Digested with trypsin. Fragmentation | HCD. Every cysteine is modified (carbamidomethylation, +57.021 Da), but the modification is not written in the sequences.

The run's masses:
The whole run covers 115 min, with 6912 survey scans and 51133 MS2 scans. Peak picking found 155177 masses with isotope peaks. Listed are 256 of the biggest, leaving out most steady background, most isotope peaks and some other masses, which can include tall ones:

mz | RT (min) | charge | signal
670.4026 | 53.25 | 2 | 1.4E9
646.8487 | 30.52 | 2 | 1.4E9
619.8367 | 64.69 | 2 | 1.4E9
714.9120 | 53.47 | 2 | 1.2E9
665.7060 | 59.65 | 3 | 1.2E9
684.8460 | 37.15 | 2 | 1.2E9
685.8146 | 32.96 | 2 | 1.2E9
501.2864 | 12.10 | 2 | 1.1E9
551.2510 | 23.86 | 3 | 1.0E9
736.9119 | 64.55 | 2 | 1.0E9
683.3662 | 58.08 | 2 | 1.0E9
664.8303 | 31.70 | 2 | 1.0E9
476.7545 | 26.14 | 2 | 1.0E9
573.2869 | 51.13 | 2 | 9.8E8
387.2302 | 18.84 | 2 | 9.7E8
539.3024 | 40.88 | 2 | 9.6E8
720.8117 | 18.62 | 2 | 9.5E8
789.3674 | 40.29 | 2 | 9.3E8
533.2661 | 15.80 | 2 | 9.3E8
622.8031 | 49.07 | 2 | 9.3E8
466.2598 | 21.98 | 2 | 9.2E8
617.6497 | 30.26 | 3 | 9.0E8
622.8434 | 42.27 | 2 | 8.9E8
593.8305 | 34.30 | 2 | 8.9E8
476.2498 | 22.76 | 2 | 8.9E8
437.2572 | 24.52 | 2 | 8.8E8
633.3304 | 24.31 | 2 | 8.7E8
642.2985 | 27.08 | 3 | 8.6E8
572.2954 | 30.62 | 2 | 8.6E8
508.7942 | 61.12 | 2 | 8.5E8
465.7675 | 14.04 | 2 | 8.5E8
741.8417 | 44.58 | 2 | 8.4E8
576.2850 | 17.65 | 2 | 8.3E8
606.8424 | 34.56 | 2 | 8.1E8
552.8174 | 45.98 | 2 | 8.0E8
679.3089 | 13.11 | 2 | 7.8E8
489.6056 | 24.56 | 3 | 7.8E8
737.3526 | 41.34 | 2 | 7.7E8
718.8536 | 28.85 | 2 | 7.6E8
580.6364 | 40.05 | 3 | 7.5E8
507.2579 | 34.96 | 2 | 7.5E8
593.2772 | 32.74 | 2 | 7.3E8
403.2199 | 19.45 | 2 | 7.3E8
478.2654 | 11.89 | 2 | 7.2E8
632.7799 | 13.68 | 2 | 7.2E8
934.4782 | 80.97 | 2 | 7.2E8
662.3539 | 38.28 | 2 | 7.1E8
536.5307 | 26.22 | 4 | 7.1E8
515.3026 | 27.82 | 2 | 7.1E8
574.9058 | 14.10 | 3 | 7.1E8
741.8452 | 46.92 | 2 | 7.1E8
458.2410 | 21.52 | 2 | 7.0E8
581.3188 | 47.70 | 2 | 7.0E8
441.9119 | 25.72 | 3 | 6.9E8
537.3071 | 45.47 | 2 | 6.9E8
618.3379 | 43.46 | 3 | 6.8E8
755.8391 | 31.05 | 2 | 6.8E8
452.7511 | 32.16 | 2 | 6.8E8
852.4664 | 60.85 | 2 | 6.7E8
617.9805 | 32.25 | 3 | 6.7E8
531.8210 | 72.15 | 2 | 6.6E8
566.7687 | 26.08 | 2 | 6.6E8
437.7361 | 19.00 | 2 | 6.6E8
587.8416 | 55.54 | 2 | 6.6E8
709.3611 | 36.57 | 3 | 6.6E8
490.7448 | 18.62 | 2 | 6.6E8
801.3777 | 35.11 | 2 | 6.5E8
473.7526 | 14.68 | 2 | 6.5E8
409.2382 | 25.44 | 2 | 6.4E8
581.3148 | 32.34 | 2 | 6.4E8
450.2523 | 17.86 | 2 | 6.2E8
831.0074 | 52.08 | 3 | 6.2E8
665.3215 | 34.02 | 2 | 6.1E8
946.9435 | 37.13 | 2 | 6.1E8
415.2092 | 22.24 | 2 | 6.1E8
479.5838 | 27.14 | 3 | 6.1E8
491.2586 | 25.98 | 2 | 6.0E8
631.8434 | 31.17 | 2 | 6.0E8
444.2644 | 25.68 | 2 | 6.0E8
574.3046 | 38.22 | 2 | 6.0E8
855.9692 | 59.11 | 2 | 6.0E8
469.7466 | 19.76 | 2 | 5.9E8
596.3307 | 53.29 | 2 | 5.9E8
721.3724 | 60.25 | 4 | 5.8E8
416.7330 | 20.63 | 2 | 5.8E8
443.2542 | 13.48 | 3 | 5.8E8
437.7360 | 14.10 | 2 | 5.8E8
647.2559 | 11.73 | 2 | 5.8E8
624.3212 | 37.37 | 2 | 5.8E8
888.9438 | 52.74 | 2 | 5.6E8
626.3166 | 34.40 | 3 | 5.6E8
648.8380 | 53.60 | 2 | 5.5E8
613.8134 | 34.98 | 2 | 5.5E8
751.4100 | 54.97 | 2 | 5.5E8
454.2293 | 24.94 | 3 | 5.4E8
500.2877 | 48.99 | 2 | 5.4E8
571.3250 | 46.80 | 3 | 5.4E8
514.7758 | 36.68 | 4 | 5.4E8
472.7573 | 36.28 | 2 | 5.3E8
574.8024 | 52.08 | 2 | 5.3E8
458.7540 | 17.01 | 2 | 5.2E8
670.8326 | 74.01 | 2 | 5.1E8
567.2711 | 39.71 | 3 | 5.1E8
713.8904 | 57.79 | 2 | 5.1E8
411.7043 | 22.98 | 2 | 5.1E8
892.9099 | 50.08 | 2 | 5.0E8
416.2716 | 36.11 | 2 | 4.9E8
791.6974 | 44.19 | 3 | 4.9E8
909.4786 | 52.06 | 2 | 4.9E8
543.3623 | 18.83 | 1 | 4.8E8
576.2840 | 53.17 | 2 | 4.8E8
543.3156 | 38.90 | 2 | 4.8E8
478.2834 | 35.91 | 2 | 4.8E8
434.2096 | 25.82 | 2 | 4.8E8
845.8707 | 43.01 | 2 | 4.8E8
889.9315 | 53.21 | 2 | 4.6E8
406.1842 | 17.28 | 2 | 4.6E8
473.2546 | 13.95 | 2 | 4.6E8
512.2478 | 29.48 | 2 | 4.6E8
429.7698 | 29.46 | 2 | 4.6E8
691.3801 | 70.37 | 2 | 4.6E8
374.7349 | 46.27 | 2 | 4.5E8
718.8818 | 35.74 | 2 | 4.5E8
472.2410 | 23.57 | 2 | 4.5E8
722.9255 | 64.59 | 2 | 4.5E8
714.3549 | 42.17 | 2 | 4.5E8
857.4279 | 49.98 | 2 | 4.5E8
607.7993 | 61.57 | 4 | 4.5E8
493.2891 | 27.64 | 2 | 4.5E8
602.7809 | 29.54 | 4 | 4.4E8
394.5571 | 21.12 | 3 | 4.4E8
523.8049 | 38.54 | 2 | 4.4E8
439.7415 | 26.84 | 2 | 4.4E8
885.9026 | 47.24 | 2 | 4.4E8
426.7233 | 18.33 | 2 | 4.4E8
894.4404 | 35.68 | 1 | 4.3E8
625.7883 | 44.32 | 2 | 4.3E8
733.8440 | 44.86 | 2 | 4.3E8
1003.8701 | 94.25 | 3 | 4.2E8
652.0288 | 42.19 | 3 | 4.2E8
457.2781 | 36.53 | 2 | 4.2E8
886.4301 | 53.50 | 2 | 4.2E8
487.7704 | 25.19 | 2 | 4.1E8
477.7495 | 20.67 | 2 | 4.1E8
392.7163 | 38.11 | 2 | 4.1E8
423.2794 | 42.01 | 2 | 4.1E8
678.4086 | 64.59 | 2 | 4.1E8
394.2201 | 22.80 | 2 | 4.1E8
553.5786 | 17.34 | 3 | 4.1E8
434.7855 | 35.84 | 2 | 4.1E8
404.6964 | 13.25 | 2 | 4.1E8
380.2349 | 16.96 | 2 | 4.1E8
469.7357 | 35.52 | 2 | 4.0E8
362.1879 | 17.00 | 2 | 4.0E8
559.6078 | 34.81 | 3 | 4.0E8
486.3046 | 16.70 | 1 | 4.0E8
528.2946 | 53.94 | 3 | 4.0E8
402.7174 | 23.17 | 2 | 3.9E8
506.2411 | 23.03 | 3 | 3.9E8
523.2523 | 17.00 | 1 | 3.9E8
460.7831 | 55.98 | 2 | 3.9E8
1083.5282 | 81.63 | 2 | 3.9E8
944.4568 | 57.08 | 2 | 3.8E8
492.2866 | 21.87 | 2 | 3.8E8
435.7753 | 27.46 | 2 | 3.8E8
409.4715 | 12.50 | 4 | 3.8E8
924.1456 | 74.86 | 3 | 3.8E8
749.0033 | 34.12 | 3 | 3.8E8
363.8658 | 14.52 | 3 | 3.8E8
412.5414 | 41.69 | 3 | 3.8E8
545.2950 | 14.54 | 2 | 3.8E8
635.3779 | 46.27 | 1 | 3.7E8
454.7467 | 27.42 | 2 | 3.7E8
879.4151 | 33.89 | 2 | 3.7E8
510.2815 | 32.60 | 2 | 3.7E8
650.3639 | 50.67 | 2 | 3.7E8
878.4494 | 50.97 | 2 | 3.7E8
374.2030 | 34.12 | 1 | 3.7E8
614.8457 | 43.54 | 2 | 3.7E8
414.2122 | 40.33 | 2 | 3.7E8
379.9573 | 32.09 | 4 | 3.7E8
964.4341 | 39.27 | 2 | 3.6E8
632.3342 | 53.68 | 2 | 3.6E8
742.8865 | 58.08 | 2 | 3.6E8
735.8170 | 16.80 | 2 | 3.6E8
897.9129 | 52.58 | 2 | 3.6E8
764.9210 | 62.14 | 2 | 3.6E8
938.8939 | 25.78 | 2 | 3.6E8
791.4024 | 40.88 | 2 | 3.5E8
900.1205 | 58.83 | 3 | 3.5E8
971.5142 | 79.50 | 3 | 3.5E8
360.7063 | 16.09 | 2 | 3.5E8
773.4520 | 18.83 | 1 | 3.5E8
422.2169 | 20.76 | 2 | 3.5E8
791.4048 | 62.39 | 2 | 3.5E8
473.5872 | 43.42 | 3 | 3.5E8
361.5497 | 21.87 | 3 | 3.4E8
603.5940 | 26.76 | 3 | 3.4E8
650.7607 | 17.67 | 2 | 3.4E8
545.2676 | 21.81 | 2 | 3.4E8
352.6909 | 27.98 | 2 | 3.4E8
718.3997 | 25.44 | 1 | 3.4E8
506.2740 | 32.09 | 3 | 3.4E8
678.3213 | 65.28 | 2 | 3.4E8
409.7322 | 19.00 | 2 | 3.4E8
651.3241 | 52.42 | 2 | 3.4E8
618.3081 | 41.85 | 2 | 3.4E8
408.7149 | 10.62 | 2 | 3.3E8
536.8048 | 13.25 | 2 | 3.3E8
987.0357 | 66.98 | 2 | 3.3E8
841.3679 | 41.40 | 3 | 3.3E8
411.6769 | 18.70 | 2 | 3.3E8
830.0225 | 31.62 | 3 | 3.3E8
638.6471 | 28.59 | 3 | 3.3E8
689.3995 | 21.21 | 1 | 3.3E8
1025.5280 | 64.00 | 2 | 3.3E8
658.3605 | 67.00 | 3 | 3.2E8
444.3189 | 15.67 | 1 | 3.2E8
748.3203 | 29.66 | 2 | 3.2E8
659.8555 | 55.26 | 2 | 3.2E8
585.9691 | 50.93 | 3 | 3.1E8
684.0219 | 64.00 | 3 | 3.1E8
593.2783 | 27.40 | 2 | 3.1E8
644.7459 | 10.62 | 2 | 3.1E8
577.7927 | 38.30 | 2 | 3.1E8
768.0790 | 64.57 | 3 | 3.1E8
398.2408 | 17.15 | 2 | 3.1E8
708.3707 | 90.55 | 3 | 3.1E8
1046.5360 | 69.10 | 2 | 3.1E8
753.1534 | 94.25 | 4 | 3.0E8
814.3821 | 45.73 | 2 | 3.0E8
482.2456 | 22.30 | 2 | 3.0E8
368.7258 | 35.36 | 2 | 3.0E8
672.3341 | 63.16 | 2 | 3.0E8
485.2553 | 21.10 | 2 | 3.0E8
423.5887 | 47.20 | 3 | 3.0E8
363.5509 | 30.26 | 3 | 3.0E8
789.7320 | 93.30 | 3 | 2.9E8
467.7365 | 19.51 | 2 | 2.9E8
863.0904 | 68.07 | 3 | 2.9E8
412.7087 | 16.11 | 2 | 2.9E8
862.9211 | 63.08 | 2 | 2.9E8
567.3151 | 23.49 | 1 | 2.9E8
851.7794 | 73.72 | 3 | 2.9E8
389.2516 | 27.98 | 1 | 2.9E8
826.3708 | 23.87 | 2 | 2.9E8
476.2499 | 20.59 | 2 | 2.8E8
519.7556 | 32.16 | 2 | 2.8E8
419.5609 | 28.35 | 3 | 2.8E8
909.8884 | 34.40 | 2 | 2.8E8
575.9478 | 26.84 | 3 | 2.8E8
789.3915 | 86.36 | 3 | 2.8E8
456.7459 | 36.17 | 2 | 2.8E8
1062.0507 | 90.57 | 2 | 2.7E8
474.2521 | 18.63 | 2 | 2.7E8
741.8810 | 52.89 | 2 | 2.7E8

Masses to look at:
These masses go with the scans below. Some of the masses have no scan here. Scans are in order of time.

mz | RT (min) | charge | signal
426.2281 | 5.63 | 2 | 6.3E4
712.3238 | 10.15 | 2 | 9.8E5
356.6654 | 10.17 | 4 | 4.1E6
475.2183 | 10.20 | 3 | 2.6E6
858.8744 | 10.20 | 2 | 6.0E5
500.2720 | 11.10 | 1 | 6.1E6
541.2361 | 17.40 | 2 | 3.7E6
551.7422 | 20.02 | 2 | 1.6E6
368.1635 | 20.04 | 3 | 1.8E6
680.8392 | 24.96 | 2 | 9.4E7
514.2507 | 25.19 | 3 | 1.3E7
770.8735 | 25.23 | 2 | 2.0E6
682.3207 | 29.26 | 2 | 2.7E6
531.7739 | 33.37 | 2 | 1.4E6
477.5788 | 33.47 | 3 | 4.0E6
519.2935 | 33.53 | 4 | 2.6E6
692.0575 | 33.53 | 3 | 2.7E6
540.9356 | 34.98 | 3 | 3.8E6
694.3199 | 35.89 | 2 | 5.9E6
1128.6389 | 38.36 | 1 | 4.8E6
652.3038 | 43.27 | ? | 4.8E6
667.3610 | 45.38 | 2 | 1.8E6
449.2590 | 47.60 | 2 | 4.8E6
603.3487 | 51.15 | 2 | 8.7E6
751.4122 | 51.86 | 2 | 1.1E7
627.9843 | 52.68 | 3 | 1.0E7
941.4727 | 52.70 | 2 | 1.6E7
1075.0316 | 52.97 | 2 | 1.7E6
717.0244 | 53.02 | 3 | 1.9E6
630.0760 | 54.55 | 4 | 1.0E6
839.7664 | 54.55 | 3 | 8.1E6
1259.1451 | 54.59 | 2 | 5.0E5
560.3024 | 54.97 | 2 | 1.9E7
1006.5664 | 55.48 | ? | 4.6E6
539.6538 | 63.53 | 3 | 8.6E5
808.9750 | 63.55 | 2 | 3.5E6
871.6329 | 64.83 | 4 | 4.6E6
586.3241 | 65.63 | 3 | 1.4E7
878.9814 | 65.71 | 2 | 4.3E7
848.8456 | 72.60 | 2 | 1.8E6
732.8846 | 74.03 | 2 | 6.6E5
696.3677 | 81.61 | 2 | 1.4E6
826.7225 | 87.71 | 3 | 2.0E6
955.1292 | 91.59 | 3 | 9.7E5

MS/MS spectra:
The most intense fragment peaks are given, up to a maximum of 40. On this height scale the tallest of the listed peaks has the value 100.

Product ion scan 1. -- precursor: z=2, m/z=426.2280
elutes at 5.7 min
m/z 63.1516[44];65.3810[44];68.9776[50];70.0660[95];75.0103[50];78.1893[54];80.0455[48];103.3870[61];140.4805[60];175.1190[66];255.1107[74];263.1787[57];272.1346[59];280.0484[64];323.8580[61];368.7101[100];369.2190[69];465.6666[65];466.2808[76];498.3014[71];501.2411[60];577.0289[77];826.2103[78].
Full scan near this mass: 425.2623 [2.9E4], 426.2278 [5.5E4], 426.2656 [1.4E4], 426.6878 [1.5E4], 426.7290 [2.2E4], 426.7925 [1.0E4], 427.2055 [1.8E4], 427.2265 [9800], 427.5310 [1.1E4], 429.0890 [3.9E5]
Best hit: DRNPPPR (high)
Assigned peaks: 70.0660: Imm-P | 175.1190: y1 | 255.1107: b2-NH3 | 272.1346: b2 | 368.7101: y6++ | 369.2190: y3 | 466.2808: y4

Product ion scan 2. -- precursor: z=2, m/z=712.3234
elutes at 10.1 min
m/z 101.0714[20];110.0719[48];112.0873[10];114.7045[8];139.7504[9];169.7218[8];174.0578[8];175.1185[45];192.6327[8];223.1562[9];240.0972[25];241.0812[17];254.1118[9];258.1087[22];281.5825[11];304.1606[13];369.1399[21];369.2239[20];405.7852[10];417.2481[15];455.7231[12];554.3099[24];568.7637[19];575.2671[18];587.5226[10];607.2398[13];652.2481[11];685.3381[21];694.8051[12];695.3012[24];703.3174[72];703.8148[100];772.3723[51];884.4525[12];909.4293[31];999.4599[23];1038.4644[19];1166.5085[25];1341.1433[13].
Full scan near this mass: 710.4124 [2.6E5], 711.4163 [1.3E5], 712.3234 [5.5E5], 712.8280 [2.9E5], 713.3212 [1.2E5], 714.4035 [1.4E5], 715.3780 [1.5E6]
Best hit: QEQEHSMHIER (high)
Assigned peaks: 101.0714: a1 | 110.0719: Imm-H | 112.0873: Imm-R-NH3 | 175.1185: y1 | 240.0972: b2-H2O | 241.0812: b2-NH3 | 258.1087: b2 | 304.1606: y2 | 369.1399: b3-NH3 | 417.2481: y3 | 554.3099: y4 | 575.2671: y9-NH3++ | 685.3381: y5 | 703.3174: parent-H2O++ | 703.8148: parent-NH3++ | 772.3723: y6 | 909.4293: y7 | 1038.4644: y8

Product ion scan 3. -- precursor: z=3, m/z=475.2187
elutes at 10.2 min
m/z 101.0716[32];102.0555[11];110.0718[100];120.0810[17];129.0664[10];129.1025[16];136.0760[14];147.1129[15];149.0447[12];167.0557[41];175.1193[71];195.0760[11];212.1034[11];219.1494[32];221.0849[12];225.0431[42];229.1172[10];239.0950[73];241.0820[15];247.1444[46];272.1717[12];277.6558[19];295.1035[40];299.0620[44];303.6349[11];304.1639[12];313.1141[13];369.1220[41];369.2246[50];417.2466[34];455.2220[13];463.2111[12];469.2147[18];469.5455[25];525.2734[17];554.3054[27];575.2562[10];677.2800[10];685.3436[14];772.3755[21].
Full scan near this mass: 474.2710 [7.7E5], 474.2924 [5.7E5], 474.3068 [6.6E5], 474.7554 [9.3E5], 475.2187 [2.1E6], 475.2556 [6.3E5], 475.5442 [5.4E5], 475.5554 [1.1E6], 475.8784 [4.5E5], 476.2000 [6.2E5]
Same neutral mass as scan 2, at another charge and at about the same time. Shared peaks include scan 2's y1, y2, y3, y4, y5 and y6.
Best hit: QEQEHSMHIER (high)
Assigned peaks: 101.0716: a1 | 102.0555: Imm-E | 110.0718: Imm-H | 175.1193: y1 | 241.0820: b2-NH3 | 277.6558: y4++ | 304.1639: y2 | 417.2466: y3 | 455.2220: y7++ | 469.2147: parent-H2O+++ | 469.5455: parent-NH3+++ | 554.3054: y4 | 575.2562: y9-NH3++ | 685.3436: y5 | 772.3755: y6

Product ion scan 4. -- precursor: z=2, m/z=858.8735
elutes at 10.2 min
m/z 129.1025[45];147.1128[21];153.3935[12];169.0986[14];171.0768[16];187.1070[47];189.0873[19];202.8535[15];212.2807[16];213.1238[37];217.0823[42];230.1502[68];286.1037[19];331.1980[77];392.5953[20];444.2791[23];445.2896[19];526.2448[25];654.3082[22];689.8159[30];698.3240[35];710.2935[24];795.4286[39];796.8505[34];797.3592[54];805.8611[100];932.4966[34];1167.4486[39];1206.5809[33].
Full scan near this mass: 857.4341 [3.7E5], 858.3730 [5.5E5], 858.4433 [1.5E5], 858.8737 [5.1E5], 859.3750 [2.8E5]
Best hit: no reliable match

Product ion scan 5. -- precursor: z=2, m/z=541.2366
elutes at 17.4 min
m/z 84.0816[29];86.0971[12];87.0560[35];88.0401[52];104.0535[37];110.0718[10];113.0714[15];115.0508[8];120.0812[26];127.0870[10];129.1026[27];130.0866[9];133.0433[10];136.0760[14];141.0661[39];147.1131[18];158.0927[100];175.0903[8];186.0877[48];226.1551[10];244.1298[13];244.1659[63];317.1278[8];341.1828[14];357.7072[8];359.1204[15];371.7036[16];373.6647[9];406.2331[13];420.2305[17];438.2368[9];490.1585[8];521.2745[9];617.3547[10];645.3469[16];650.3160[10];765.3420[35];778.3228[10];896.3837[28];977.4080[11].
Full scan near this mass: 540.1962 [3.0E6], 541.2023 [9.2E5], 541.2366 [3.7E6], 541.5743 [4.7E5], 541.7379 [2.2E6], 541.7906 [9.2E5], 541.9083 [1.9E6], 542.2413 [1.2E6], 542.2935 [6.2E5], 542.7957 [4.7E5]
Best hit: NAMDENYPK (high)
Assigned peaks: 84.0816: Imm-K-NH3 | 87.0560: a1 | 88.0401: Imm-D | 104.0535: Imm-M | 129.1026: y1-H2O | 130.0866: y1-NH3 | 136.0760: Imm-Y | 147.1131: y1 | 158.0927: a2 | 186.0877: b2 | 226.1551: y2-H2O | 244.1659: y2 | 317.1278: b3 | 359.1204: int DEN | 490.1585: int MDEN | 521.2745: y4 | 650.3160: y5 | 765.3420: y6 | 896.3837: y7

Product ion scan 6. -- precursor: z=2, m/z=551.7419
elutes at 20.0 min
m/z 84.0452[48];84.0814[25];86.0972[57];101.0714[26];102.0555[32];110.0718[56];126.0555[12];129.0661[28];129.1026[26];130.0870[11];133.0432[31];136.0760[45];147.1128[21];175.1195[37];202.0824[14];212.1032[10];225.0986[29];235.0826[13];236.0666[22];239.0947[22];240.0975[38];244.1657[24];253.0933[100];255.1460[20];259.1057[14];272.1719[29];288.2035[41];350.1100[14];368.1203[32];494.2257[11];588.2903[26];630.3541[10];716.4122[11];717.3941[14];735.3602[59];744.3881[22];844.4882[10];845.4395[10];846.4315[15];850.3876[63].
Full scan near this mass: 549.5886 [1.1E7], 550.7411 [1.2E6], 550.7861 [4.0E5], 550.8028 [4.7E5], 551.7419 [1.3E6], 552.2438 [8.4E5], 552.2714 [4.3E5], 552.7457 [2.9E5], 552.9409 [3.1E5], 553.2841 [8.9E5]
Best hit: DHDFGVCPR (high)
Assigned peaks: 110.0718: Imm-H | 133.0432: Imm-C(cam) | 175.1195: y1 | 225.0986: a2 | 235.0826: b2-H2O | 253.0933: b2 | 255.1460: y2-NH3 | 272.1719: y2 | 350.1100: b3-H2O | 368.1203: b3 | 494.2257: y8++ | 588.2903: y5 | 735.3602: y6 | 850.3876: y7

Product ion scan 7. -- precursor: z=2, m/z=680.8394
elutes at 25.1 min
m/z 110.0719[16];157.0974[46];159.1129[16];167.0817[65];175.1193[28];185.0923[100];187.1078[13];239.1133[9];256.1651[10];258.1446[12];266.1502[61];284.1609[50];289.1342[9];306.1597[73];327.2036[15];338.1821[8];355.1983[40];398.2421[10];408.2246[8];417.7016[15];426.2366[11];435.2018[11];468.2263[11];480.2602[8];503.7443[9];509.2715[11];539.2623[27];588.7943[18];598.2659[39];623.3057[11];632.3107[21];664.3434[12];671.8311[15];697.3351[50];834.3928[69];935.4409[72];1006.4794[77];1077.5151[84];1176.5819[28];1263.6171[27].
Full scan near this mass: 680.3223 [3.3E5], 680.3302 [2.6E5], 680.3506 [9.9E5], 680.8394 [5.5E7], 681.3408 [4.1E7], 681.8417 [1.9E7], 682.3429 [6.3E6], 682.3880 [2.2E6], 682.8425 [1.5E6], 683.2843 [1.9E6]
Best hit: unassigned

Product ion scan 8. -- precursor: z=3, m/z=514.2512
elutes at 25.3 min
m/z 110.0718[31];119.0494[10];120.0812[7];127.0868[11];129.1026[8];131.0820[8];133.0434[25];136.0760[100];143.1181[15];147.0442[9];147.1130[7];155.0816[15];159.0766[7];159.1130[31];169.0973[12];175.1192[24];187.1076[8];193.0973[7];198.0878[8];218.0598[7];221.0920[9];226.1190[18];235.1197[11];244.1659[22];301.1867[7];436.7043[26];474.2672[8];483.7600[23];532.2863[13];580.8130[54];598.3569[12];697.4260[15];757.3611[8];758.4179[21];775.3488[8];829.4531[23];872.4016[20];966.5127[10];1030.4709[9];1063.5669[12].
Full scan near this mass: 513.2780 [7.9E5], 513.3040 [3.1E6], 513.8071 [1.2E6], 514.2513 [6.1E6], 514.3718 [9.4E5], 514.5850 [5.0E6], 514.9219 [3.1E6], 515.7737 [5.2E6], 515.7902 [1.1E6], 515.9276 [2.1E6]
Best hit: YGCPPHAGGGIGLER (high)
Assigned peaks: 110.0718: Imm-H | 133.0434: Imm-C(cam) | 136.0760: Imm-Y | 175.1192: y1 | 193.0973: a2 | 218.0598: int GC | 221.0920: b2 | 235.1197: int PH | 474.2672: y4 | 483.7600: y10++ | 532.2863: y11++ | 580.8130: y12++ | 758.4179: y8 | 829.4531: y9 | 966.5127: y10 | 1063.5669: y11

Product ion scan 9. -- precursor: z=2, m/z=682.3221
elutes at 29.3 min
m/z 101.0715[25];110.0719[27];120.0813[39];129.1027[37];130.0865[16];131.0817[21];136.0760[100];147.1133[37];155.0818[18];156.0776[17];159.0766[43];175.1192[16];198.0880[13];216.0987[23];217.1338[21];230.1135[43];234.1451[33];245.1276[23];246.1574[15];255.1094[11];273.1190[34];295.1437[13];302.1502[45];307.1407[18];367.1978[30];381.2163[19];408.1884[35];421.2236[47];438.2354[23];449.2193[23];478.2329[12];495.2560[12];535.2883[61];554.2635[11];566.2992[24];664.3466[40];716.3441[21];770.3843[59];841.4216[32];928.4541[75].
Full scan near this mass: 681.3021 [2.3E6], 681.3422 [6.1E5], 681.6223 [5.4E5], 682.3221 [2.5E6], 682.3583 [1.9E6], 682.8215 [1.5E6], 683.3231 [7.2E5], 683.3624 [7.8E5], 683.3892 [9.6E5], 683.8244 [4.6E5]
Best hit: TGGGYSAGFAQGYK (high)
Assigned peaks: 101.0715: Imm-Q | 120.0813: Imm-F | 129.1027: y1-H2O | 130.0865: y1-NH3 | 131.0817: a2 | 136.0760: Imm-Y | 147.1133: y1 | 159.0766: b2 | 198.0880: b3-H2O | 216.0987: b3 | 255.1094: b4-H2O | 273.1190: b4 | 367.1978: y3 | 478.2329: y4-NH3 | 495.2560: y4 | 566.2992: y5 | 770.3843: y7 | 841.4216: y8 | 928.4541: y9

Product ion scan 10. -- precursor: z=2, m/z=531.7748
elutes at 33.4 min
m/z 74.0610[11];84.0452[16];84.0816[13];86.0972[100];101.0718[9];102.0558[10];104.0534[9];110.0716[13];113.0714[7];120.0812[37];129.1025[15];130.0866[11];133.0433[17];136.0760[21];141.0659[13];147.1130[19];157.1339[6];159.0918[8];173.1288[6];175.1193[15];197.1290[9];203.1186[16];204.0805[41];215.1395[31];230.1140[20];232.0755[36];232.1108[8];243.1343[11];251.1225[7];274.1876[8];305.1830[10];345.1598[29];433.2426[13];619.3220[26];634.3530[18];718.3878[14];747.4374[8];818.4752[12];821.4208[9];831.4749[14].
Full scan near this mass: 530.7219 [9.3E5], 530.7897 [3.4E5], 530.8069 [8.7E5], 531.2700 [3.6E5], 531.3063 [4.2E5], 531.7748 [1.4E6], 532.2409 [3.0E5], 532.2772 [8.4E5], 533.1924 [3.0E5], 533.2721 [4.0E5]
Best hit: CALVWGASAK (high)
Assigned peaks: 84.0816: Imm-K-NH3 | 86.0972: Imm-L/I | 129.1025: y1-H2O | 130.0866: y1-NH3 | 133.0433: a1 | 147.1130: y1 | 159.0918: Imm-W | 204.0805: a2 | 230.1140: int ASA | 232.0755: b2 | 305.1830: y3 | 345.1598: b3 | 433.2426: y5 | 619.3220: y6 | 718.3878: y7 | 831.4749: y8

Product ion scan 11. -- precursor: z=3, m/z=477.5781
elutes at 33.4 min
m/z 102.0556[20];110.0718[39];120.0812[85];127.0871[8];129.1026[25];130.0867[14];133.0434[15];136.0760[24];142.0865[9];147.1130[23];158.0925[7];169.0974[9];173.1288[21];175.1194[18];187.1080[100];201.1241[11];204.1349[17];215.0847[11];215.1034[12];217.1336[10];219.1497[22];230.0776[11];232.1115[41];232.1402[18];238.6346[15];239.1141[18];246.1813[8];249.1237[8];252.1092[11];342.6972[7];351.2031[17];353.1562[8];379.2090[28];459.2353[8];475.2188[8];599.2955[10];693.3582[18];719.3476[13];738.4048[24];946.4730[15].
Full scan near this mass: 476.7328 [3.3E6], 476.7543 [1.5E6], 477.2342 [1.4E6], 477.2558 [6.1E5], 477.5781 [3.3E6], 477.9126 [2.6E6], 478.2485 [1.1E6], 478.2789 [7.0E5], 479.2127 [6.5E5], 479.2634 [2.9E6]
Best hit: VFTHNINEPFGR (high)
Assigned peaks: 102.0556: Imm-E | 110.0718: Imm-H | 120.0812: Imm-F | 158.0925: y1-NH3 | 175.1194: y1 | 219.1497: a2 | 232.1402: y2 | 238.6346: y4++ | 353.1562: int THN | 379.2090: y3 | 459.2353: y4-NH3 | 599.2955: b5 | 719.3476: y6 | 946.4730: y8

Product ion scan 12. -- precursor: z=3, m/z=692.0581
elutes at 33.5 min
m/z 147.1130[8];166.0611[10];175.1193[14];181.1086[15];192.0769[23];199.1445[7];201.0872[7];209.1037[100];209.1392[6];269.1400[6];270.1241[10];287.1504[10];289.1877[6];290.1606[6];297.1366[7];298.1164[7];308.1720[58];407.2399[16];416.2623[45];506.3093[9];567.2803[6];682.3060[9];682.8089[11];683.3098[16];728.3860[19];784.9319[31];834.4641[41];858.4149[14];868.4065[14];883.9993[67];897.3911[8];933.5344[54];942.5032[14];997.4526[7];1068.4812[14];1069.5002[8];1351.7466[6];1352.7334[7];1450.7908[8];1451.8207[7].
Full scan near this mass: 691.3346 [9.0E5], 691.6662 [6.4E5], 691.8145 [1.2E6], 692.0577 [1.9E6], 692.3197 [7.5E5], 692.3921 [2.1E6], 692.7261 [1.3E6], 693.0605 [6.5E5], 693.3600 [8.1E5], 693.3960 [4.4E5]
Best hit: AHVVVIAATNRPNSIDGALR (fairly high)
Assigned peaks: 175.1193: y1 | 181.1086: a2 | 199.1445: int VV | 209.1037: b2 | 290.1606: b3-H2O | 308.1720: b3 | 407.2399: b4 | 416.2623: y4 | 506.3093: b5 | 728.3860: y14++ | 784.9319: y15++ | 834.4641: y16++ | 883.9993: y17++ | 933.5344: y18++ | 942.5032: y9

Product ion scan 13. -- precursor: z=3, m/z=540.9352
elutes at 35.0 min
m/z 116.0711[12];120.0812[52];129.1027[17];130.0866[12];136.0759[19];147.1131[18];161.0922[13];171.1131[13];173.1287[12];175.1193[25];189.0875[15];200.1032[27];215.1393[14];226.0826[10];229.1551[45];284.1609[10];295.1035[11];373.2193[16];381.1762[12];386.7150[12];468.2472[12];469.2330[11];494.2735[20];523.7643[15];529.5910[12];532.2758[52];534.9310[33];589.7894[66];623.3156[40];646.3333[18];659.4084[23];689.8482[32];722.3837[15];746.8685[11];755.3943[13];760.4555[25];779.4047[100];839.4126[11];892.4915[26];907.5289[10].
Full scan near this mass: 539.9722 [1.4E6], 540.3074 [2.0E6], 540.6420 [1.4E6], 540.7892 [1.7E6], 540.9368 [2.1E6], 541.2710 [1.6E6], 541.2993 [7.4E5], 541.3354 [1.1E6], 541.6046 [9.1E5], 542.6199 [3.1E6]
Best hit: QNSLDQYGWRPTR (high)
Assigned peaks: 136.0759: Imm-Y | 175.1193: y1 | 226.0826: b2-NH3 | 373.2193: y3 | 386.7150: y6++ | 468.2472: y7++ | 523.7643: y8-NH3++ | 532.2758: y8++ | 534.9310: parent-H2O+++ | 589.7894: y9++ | 646.3333: y10++ | 689.8482: y11++ | 746.8685: y12++ | 755.3943: y6-NH3

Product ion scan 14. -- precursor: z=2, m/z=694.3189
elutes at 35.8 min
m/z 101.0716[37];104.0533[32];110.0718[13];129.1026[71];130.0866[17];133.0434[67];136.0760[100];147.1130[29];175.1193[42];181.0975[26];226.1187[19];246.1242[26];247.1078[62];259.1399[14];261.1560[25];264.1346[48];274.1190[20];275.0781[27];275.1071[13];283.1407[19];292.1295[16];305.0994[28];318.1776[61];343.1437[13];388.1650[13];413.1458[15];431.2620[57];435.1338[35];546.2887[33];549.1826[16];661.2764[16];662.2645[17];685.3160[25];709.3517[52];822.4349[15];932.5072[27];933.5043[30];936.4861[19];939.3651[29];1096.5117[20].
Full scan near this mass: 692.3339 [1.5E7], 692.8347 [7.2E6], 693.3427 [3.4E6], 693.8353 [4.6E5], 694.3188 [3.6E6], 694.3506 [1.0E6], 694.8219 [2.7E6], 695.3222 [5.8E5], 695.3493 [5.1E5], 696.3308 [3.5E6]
Best hit: QYCNIYDIGNK (high)
Assigned peaks: 101.0716: a1 | 129.1026: y1-H2O | 130.0866: y1-NH3 | 133.0434: Imm-C(cam) | 136.0760: Imm-Y | 147.1130: y1 | 261.1560: y2 | 264.1346: a2 | 274.1190: b2-H2O | 292.1295: b2 | 318.1776: y3 | 388.1650: int CNI | 431.2620: y4 | 435.1338: b3-NH3 | 546.2887: y5 | 549.1826: b4-NH3 | 661.2764: b5-H2O | 662.2645: b5-NH3 | 685.3160: parent-H2O++ | 709.3517: y6 | 822.4349: y7 | 936.4861: y8 | 939.3651: b7-H2O | 1096.5117: y9

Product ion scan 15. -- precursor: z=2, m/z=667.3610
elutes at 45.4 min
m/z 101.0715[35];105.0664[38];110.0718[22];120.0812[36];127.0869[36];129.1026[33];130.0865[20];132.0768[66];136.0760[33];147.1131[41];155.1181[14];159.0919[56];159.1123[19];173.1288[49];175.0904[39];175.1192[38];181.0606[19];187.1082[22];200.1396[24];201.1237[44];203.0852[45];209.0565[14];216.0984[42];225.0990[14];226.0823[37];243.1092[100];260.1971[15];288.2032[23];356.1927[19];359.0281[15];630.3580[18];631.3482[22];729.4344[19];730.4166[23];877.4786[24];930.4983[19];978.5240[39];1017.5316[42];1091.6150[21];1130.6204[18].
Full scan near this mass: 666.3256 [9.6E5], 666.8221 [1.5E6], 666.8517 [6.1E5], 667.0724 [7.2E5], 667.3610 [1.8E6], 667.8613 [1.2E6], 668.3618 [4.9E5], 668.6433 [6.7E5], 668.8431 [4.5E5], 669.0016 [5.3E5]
Best hit: NQITFVNDLAAK (high)
Assigned peaks: 101.0715: Imm-Q | 120.0812: Imm-F | 129.1026: y1-H2O | 130.0865: y1-NH3 | 147.1131: y1 | 200.1396: y2-H2O | 201.1237: y2-NH3 | 225.0990: b2-H2O | 226.0823: b2-NH3 | 243.1092: b2 | 356.1927: b3 | 631.3482: y6 | 730.4166: y7 | 877.4786: y8 | 978.5240: y9 | 1091.6150: y10

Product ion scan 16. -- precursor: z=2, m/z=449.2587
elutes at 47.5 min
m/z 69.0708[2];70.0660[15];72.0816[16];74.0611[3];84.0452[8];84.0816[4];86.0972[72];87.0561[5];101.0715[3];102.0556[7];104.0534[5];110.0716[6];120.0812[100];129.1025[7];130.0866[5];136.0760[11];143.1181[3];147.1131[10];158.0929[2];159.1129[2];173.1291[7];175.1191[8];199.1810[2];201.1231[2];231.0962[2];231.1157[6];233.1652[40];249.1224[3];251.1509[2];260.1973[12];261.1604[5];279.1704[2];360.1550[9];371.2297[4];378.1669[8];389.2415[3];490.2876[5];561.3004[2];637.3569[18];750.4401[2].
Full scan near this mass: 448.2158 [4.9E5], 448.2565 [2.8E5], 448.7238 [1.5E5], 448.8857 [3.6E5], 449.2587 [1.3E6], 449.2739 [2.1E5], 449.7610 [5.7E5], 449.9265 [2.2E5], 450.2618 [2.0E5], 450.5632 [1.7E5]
Best hit: FIFTEIK (high)
Assigned peaks: 74.0611: Imm-T | 84.0452: Imm-E-H2O | 84.0816: Imm-K-NH3 | 86.0972: Imm-L/I | 102.0556: Imm-E | 120.0812: Imm-F | 129.1025: y1-H2O | 130.0866: y1-NH3 | 147.1131: y1 | 231.0962: int TE | 233.1652: a2 | 249.1224: int FT | 260.1973: y2 | 261.1604: b2 | 360.1550: int FTE-H2O | 371.2297: y3-H2O | 378.1669: int FTE | 389.2415: y3 | 490.2876: y4 | 637.3569: y5 | 750.4401: y6

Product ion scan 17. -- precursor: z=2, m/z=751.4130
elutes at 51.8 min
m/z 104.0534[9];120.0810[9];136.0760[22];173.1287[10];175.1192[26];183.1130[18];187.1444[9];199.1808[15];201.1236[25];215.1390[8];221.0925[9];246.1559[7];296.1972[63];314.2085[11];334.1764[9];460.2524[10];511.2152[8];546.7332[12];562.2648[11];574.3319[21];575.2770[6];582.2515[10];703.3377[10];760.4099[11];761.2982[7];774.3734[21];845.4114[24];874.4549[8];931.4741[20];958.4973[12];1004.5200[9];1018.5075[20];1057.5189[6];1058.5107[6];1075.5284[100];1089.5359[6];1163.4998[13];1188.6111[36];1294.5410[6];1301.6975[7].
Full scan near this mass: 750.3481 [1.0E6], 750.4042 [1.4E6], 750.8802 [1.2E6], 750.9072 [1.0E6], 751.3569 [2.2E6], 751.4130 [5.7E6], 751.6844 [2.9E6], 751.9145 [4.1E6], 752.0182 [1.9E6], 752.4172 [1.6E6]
Best hit: VTIIGSGNWGSAIAR (high)
Assigned peaks: 173.1287: a2 | 175.1192: y1 | 183.1130: b2-H2O | 187.1444: int TI-CO | 201.1236: b2 | 215.1390: int TI | 246.1559: y2 | 296.1972: b3-H2O | 314.2085: b3 | 574.3319: y6 | 760.4099: y7 | 874.4549: y8 | 931.4741: y9 | 1018.5075: y10 | 1057.5189: y11-H2O | 1058.5107: y11-NH3 | 1075.5284: y11 | 1188.6111: y12 | 1301.6975: y13
Likely interfering peptide: ADRDESSPYAAMLAAQDVADR/3 at m/z 751.35, with 460.2524: y4 | 575.2770: y5 | 703.3377: y6 | 774.3734: y7 | 845.4114: y8 | 958.4973: y9 | 1089.5359: y10 | 1163.4998: b11 | 1294.5410: b12

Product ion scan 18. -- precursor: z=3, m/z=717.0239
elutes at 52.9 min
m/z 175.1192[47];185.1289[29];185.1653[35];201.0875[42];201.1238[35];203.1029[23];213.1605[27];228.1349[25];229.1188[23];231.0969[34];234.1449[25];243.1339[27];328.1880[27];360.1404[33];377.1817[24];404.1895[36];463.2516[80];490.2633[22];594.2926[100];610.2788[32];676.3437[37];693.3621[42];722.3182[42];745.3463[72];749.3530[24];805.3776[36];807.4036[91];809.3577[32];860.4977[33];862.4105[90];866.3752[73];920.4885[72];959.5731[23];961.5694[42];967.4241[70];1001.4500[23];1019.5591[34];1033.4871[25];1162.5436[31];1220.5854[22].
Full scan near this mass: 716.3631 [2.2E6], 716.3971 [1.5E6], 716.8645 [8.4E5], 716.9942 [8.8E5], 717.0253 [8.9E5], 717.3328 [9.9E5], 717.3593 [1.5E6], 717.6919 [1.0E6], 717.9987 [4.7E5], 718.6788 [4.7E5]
Best hit: EALENASTNAEVLNVMGTASK (fairly high)
Assigned peaks: 201.0875: b2 | 234.1449: y2 | 463.2516: y5 | 594.2926: y6 | 610.2788: b6-H2O | 693.3621: y7 | 807.4036: y8 | 920.4885: y9 | 1001.4500: b10 | 1019.5591: y10

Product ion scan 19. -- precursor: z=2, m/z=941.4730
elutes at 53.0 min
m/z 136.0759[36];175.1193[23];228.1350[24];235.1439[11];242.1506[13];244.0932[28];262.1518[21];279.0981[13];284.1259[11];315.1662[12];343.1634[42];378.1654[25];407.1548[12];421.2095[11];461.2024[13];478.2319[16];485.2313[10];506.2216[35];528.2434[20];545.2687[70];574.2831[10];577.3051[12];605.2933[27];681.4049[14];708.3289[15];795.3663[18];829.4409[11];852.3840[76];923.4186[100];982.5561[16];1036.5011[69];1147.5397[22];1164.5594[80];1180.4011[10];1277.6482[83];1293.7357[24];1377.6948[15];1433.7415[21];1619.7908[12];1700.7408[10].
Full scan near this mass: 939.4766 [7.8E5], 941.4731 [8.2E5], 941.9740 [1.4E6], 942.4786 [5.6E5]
Best hit: VYDAGVIQLAGSYPGESR (high)
Assigned peaks: 136.0759: Imm-Y | 175.1193: y1 | 228.1350: int AGV | 235.1439: a2 | 242.1506: int IQ | 244.0932: int DAG | 262.1518: y2 | 279.0981: int YD | 284.1259: int PGE | 343.1634: int DAGV | 378.1654: b3 | 407.1548: int YDAG | 478.2319: a5 | 506.2216: b5 | 528.2434: y5-NH3 | 545.2687: y5 | 574.2831: y11-NH3++ | 605.2933: b6 | 708.3289: y6 | 795.3663: y7 | 852.3840: y8 | 923.4186: y9 | 1036.5011: y10 | 1147.5397: y11-NH3 | 1164.5594: y11 | 1277.6482: y12 | 1433.7415: y14 | 1619.7908: y16

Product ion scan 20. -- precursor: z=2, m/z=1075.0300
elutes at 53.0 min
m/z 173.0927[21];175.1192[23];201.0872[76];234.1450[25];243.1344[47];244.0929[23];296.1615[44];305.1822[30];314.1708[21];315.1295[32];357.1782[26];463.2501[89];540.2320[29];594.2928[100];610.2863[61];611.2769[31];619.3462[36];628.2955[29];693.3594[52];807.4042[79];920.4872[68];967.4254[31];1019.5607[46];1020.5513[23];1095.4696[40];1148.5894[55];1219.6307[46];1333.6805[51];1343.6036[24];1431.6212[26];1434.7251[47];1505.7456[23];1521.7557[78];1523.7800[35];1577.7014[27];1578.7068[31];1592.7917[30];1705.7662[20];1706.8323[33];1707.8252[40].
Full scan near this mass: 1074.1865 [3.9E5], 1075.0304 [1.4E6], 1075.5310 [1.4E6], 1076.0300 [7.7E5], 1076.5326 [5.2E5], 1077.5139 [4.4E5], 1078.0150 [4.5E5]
Same neutral mass as scan 18, at another charge and at about the same time. Shared peaks include scan 18's b2, y2, y5, y6, y7, y8, y9 and y10.
Best hit: EALENASTNAEVLNVMGTASK (high)
Assigned peaks: 173.0927: a2 | 201.0872: b2 | 234.1450: y2 | 243.1344: int LE | 244.0929: int EN | 296.1615: b3-H2O | 305.1822: y3 | 314.1708: b3 | 315.1295: int ENA | 357.1782: int LEN | 463.2501: y5 | 540.2320: b5-NH3 | 594.2928: y6 | 610.2863: b6-H2O | 628.2955: b6 | 693.3594: y7 | 807.4042: y8 | 920.4872: y9 | 1019.5607: y10 | 1148.5894: y11 | 1219.6307: y12 | 1333.6805: y13 | 1434.7251: y14 | 1521.7557: y15 | 1592.7917: y16 | 1706.8323: y17 | 1707.8252: y17 M+1

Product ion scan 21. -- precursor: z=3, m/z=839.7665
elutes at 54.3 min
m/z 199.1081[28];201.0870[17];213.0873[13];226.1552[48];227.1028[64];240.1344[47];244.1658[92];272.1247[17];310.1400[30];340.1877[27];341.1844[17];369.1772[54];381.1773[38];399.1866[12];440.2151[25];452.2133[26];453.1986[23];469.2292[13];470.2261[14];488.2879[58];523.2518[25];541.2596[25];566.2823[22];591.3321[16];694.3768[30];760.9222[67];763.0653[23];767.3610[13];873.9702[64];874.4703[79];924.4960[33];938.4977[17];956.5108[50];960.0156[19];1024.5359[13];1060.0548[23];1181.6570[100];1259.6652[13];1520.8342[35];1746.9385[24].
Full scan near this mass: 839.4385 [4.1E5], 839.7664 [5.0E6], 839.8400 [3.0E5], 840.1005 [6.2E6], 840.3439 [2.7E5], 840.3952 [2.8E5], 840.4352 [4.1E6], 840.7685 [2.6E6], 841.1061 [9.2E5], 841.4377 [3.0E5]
Best hit: ETPAAEATPEPEIPKPEEIPFPK (fairly high)
Assigned peaks: 199.1081: int TP | 201.0870: int AE | 213.0873: b2-H2O | 226.1552: y2-H2O | 227.1028: int PE | 240.1344: int PAA | 244.1658: y2 | 272.1247: int AAE | 310.1400: b3-H2O | 340.1877: int PEI | 341.1844: int TPAA | 369.1772: int PAAE | 381.1773: b4-H2O | 399.1866: b4 | 440.2151: int PAAEA | 452.2133: b5-H2O | 453.1986: int PEPE | 469.2292: int EPEI | 470.2261: b5 | 488.2879: y4 | 541.2596: int PAAEAT | 566.2823: int PEPEI | 591.3321: y10++ | 694.3768: int PKPEEI | 760.9222: y13++ | 763.0653: y21+++ | 873.9702: y15++ | 874.4703: y15++ M+1 | 924.4960: y16++ | 938.4977: y8-H2O | 956.5108: y8 | 960.0156: y17++ | 1024.5359: y18++ | 1060.0548: y19++ | 1181.6570: y10 | 1520.8342: y13 | 1746.9385: y15

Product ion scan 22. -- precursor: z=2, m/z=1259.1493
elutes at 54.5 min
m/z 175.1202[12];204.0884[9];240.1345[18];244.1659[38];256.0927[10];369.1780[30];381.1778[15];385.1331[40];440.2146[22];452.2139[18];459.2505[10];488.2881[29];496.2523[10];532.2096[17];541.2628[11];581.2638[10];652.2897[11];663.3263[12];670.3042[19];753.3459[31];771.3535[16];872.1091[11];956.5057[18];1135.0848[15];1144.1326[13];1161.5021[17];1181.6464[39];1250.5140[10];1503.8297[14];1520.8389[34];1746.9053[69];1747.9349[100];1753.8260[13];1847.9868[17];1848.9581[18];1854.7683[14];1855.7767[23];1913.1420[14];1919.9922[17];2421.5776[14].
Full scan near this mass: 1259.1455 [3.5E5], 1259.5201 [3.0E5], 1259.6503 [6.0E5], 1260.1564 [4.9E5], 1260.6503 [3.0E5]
The same neutral mass as scan 21, at another charge and at about the same time. Shared peaks include that scan's y2, y4, y8, y10 and y13.
Best hit: ETPAAEATPEPEIPKPEEIPFPK (fairly high)
Assigned peaks: 240.1345: int PAA | 244.1659: y2 | 369.1780: int PAAE | 381.1778: b4-H2O | 440.2146: int PAAEA | 452.2139: b5-H2O | 488.2881: y4 | 541.2628: int PAAEAT | 581.2638: b6-H2O | 652.2897: b7-H2O | 670.3042: b7 | 753.3459: b8-H2O | 771.3535: b8 | 956.5057: y8 | 1135.0848: y21-H2O++ | 1181.6464: y10 | 1520.8389: y13 | 1847.9868: y16

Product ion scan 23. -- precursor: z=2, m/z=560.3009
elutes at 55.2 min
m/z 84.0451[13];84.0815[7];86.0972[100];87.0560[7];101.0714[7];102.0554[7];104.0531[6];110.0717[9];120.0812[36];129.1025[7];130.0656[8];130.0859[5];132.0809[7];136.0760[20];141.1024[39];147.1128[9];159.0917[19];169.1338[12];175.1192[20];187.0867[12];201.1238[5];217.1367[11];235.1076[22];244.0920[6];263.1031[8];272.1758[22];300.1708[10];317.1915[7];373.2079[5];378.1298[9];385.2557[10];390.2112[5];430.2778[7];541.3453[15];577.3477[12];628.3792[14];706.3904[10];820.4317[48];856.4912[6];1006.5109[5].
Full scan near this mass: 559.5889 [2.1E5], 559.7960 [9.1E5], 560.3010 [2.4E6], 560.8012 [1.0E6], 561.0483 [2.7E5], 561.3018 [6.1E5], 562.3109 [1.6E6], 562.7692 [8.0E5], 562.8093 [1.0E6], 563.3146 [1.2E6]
Best hit: LWNEFLAAR (high)
Assigned peaks: 84.0451: Imm-E-H2O | 86.0972: Imm-L/I | 87.0560: Imm-N | 102.0554: Imm-E | 120.0812: Imm-F | 159.0917: Imm-W | 175.1192: y1 | 244.0920: int NE | 272.1758: a2 | 300.1708: b2 | 317.1915: y3 | 430.2778: y4 | 577.3477: y5 | 706.3904: y6 | 820.4317: y7 | 1006.5109: y8

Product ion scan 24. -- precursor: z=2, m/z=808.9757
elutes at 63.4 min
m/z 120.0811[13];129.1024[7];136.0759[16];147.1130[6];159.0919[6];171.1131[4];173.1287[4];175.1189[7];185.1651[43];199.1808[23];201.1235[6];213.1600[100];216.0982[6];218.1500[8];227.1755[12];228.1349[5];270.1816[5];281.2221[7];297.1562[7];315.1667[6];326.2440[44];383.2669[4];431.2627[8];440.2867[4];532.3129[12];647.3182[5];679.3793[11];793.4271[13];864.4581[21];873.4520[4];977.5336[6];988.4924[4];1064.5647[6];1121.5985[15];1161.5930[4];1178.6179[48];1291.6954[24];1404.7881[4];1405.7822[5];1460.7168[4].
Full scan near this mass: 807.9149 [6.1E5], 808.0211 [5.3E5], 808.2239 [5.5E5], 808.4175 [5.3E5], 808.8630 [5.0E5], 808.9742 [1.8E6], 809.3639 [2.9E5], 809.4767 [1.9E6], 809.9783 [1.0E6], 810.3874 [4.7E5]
Best hit: VLIIGGSIANFTNVAK (high)
Assigned peaks: 120.0811: Imm-F | 129.1024: y1-H2O | 147.1130: y1 | 171.1131: int IG | 185.1651: a2 | 199.1808: int LI-CO | 201.1235: y2-NH3 | 213.1600: b2 | 216.0982: int TN | 218.1500: y2 | 227.1755: int LI | 228.1349: int IGG | 297.1562: int TNV-H2O | 315.1667: int TNV | 326.2440: b3 | 431.2627: y4 | 532.3129: y5 | 679.3793: y6 | 793.4271: y7 | 864.4581: y8 | 977.5336: y9 | 1064.5647: y10 | 1121.5985: y11 | 1161.5930: y12-NH3 | 1178.6179: y12 | 1291.6954: y13 | 1404.7881: y14 | 1405.7822: y14 M+1

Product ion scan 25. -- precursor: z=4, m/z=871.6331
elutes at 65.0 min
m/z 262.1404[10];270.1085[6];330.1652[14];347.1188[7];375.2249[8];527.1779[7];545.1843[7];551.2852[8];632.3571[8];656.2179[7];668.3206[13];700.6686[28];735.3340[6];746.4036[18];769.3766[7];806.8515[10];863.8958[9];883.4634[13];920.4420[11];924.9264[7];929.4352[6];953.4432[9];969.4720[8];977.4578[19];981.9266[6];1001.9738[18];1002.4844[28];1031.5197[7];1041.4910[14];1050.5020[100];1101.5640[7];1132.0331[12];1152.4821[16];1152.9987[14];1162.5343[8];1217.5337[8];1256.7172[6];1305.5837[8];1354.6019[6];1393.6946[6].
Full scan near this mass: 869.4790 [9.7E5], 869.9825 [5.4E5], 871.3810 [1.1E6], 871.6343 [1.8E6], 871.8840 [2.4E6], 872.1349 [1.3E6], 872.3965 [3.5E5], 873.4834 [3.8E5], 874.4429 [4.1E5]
Best hit: no confident match

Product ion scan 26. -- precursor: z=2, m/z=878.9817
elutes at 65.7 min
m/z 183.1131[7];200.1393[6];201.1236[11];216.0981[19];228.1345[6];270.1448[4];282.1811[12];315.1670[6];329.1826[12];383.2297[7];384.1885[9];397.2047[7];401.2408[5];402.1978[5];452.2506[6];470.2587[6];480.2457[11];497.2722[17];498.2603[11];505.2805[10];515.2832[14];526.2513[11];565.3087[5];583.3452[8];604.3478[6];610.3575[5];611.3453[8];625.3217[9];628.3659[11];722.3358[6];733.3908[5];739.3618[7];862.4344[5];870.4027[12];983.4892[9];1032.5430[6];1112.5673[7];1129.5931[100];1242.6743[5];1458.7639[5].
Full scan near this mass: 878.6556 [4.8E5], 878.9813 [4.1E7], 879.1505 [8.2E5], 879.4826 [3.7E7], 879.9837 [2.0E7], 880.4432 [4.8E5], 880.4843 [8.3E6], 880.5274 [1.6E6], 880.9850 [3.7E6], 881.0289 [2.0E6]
Best hit: LSVTNIPGIEEVNMIK (high)
Assigned peaks: 183.1131: b2-H2O | 200.1393: int NI-CO | 201.1236: b2 | 216.0981: int TN | 228.1345: int NI | 282.1811: b3-H2O | 315.1670: int VTN | 329.1826: int TNI | 383.2297: b4-H2O | 401.2408: b4 | 402.1978: int SVTN | 497.2722: b5-H2O | 498.2603: b5-NH3 | 505.2805: y4 | 515.2832: b5 | 526.2513: int PGIEE | 604.3478: y5 | 610.3575: b6-H2O | 611.3453: b6-NH3 | 625.3217: int PGIEEV | 628.3659: b6 | 733.3908: y6 | 862.4344: y7 | 1032.5430: y9 | 1112.5673: y10-NH3 | 1129.5931: y10 | 1242.6743: y11

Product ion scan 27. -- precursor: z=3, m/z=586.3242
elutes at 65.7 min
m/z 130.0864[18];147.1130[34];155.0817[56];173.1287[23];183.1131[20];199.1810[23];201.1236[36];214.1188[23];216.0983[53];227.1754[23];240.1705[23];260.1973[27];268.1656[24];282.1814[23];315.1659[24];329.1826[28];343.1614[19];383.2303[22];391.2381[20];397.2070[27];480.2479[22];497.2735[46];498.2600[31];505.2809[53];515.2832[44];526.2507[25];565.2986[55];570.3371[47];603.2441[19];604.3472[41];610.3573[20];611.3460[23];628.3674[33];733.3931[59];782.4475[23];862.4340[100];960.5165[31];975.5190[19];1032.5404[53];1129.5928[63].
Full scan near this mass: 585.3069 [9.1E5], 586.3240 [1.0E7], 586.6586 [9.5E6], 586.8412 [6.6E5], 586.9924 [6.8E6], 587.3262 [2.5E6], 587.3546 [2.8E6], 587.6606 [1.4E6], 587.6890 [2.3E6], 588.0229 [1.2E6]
Same neutral mass as scan 26, at another charge and at about the same time. The peaks in common include that scan's b5, b6, y4, y5, y6, y7, y9 and y10.
Best hit: LSVTNIPGIEEVNMIK (high)
Assigned peaks: 130.0864: y1-NH3 | 147.1130: y1 | 155.0817: int PG | 173.1287: a2 | 183.1131: b2-H2O | 201.1236: b2 | 214.1188: int VN | 216.0983: int TN | 260.1973: y2 | 268.1656: int IPG | 282.1814: b3-H2O | 315.1659: int VTN | 329.1826: int TNI | 343.1614: int EVN | 383.2303: b4-H2O | 391.2381: y3 | 397.2070: int PGIE | 497.2735: b5-H2O | 498.2600: b5-NH3 | 505.2809: y4 | 515.2832: b5 | 526.2507: int PGIEE | 565.2986: y10++ | 604.3472: y5 | 610.3573: b6-H2O | 611.3460: b6-NH3 | 628.3674: b6 | 733.3931: y6 | 782.4475: b8 | 862.4340: y7 | 975.5190: y8 | 1032.5404: y9 | 1129.5928: y10

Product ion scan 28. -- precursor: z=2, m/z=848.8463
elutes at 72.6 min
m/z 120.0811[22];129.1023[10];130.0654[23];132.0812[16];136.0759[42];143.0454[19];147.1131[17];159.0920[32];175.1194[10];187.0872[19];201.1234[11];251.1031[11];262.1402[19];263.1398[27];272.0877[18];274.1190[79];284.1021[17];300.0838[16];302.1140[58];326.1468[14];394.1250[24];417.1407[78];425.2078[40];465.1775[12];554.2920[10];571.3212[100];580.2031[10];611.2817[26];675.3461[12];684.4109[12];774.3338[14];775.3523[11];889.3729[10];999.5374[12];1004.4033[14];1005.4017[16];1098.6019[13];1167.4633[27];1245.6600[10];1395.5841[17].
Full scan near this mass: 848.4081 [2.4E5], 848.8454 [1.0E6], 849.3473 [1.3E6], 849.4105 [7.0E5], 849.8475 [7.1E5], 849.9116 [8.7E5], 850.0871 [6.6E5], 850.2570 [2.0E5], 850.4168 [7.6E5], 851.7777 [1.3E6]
Best hit: DWDLYDDYWYDK (high)
Assigned peaks: 129.1023: y1-H2O | 136.0759: Imm-Y | 147.1131: y1 | 159.0920: Imm-W | 262.1402: y2 | 274.1190: a2 | 284.1021: b2-H2O | 302.1140: b2 | 394.1250: int YDD | 417.1407: b3 | 425.2078: y3 | 465.1775: int DYW | 580.2031: int DDYW | 611.2817: y4 | 889.3729: y6 | 1004.4033: y7 | 1005.4017: y7 M+1 | 1167.4633: y8 | 1395.5841: y10

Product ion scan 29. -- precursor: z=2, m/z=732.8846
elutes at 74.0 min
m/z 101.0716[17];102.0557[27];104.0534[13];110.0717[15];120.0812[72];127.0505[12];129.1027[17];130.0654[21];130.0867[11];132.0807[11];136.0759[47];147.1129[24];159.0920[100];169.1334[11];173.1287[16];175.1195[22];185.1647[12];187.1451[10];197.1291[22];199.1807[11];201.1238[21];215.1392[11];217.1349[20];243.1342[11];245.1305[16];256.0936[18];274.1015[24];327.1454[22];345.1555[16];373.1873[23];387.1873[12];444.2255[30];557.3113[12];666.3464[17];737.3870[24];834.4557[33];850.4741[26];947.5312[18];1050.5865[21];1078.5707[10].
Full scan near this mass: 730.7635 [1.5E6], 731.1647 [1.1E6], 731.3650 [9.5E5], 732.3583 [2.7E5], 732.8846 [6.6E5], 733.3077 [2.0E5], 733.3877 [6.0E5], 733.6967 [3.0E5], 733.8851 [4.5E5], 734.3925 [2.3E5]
Best hit: GSELMLPFQAIMK (high)
Assigned peaks: 101.0716: Imm-Q | 102.0557: Imm-E | 104.0534: Imm-M | 120.0812: Imm-F | 127.0505: b2-H2O | 129.1027: y1-H2O | 130.0867: y1-NH3 | 147.1129: y1 | 256.0936: b3-H2O | 274.1015: b3 | 373.1873: int PFQ | 387.1873: b4 | 444.2255: int QAIM | 737.3870: y6 | 834.4557: y7 | 947.5312: y8 | 1078.5707: y9

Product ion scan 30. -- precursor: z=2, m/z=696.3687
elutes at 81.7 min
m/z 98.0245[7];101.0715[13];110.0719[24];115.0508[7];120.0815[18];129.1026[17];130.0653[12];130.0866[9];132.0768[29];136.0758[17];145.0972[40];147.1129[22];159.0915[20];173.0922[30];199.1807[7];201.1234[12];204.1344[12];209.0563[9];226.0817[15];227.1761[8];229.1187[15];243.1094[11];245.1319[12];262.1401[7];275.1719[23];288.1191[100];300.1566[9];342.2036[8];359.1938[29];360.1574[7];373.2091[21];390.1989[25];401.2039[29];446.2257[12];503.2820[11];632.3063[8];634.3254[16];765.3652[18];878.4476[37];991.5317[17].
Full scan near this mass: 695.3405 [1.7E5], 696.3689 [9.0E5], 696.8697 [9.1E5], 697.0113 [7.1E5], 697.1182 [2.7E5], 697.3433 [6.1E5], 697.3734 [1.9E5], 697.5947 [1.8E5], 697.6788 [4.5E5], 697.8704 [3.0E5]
Best hit: TADLILMMLDAGK (high)
Assigned peaks: 129.1026: y1-H2O | 130.0866: y1-NH3 | 145.0972: a2 | 147.1129: y1 | 173.0922: b2 | 199.1807: int LI-CO | 201.1234: int DL-CO | 204.1344: y2 | 227.1761: int LI | 229.1187: int DL | 245.1319: int LM | 275.1719: y3 | 288.1191: b3 | 300.1566: int ADL | 342.2036: int DLI | 360.1574: int MLD | 373.2091: a4 | 390.1989: y4 | 401.2039: b4 | 503.2820: y5 | 634.3254: y6 | 765.3652: y7 | 878.4476: y8 | 991.5317: y9

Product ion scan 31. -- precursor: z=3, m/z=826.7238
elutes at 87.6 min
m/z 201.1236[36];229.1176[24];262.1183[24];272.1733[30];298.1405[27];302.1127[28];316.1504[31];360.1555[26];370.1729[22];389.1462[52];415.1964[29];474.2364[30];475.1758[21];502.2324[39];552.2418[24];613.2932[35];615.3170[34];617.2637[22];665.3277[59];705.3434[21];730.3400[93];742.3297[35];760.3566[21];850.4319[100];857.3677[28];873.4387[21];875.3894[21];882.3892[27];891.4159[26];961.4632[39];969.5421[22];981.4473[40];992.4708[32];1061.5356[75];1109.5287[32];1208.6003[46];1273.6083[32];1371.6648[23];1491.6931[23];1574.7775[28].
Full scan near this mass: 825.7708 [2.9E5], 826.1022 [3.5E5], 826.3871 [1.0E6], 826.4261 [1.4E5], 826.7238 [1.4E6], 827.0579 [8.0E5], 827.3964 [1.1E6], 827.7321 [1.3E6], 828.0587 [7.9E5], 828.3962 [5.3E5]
Best hit: no reliable match
Part of the spectrum fits: GELDHLPEVAFYMQGGIDDVFK/3 at m/z 827.40, with 552.2418: b5 | 665.3277: b6 | 850.4319: y8 | 891.4159: b8 | 1109.5287: y10 | 1208.6003: b11 | 1371.6648: b12

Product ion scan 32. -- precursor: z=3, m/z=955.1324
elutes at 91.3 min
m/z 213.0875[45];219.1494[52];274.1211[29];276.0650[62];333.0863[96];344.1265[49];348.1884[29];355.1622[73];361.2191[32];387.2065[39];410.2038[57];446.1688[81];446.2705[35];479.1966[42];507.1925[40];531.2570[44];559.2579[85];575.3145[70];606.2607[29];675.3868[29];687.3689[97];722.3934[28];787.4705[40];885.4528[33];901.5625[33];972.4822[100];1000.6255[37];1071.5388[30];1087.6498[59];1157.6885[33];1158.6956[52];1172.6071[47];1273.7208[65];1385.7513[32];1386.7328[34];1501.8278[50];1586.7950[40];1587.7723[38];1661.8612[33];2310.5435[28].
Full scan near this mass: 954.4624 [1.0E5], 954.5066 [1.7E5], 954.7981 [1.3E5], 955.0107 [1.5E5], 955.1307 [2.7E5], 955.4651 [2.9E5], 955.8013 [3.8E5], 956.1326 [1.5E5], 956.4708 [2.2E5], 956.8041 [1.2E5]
Best hit: GDCLIIPDMYVNSGGVTVSYFEWLK (fairly high)
Assigned peaks: 333.0863: b3 | 344.1265: int PDM | 387.2065: int CLI | 446.1688: b4 | 446.2705: y3 | 507.1925: int PDMY | 531.2570: a5 | 559.2579: b5 | 575.3145: y4 | 606.2607: int PDMYV | 722.3934: y5 | 885.4528: y6 | 972.4822: y7 | 1071.5388: y8 | 1172.6071: y9 | 1586.7950: y14

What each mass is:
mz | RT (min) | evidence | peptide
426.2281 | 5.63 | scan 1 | DRNPPPR
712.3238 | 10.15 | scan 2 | QEQEHSMHIER
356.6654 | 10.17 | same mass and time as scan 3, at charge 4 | QEQEHSMHIER
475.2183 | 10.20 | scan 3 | QEQEHSMHIER
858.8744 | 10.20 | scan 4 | not assigned
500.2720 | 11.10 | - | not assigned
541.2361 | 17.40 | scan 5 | NAMDENYPK
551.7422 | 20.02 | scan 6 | DHDFGVCPR
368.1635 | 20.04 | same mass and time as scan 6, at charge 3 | DHDFGVCPR
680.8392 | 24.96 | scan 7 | not assigned
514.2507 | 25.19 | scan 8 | YGCPPHAGGGIGLER
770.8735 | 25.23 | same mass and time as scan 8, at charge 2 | YGCPPHAGGGIGLER
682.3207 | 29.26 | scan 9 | TGGGYSAGFAQGYK
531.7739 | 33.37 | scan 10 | CALVWGASAK
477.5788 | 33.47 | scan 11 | VFTHNINEPFGR
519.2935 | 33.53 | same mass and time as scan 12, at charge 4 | AHVVVIAATNRPNSIDGALR
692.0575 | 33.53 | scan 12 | AHVVVIAATNRPNSIDGALR
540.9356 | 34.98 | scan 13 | QNSLDQYGWRPTR
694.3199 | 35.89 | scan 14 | QYCNIYDIGNK
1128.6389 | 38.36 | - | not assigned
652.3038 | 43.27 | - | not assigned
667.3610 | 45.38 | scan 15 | NQITFVNDLAAK
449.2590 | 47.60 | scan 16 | FIFTEIK
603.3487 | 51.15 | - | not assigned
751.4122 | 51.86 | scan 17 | VTIIGSGNWGSAIAR
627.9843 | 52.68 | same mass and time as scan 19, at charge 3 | VYDAGVIQLAGSYPGESR
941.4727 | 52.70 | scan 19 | VYDAGVIQLAGSYPGESR
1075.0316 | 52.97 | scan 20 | EALENASTNAEVLNVMGTASK
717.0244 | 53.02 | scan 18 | EALENASTNAEVLNVMGTASK
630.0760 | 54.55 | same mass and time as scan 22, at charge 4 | ETPAAEATPEPEIPKPEEIPFPK
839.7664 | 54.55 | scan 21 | ETPAAEATPEPEIPKPEEIPFPK
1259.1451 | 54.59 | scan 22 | ETPAAEATPEPEIPKPEEIPFPK
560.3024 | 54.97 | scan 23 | LWNEFLAAR
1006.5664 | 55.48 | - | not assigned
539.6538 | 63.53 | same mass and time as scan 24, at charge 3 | VLIIGGSIANFTNVAK
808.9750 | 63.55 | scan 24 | VLIIGGSIANFTNVAK
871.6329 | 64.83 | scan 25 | not assigned
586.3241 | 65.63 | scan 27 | LSVTNIPGIEEVNMIK
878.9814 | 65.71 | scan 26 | LSVTNIPGIEEVNMIK
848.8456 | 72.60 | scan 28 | DWDLYDDYWYDK
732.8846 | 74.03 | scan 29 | GSELMLPFQAIMK
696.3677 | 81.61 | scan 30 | TADLILMMLDAGK
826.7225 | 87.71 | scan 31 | not assigned
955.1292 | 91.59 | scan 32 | GDCLIIPDMYVNSGGVTVSYFEWLK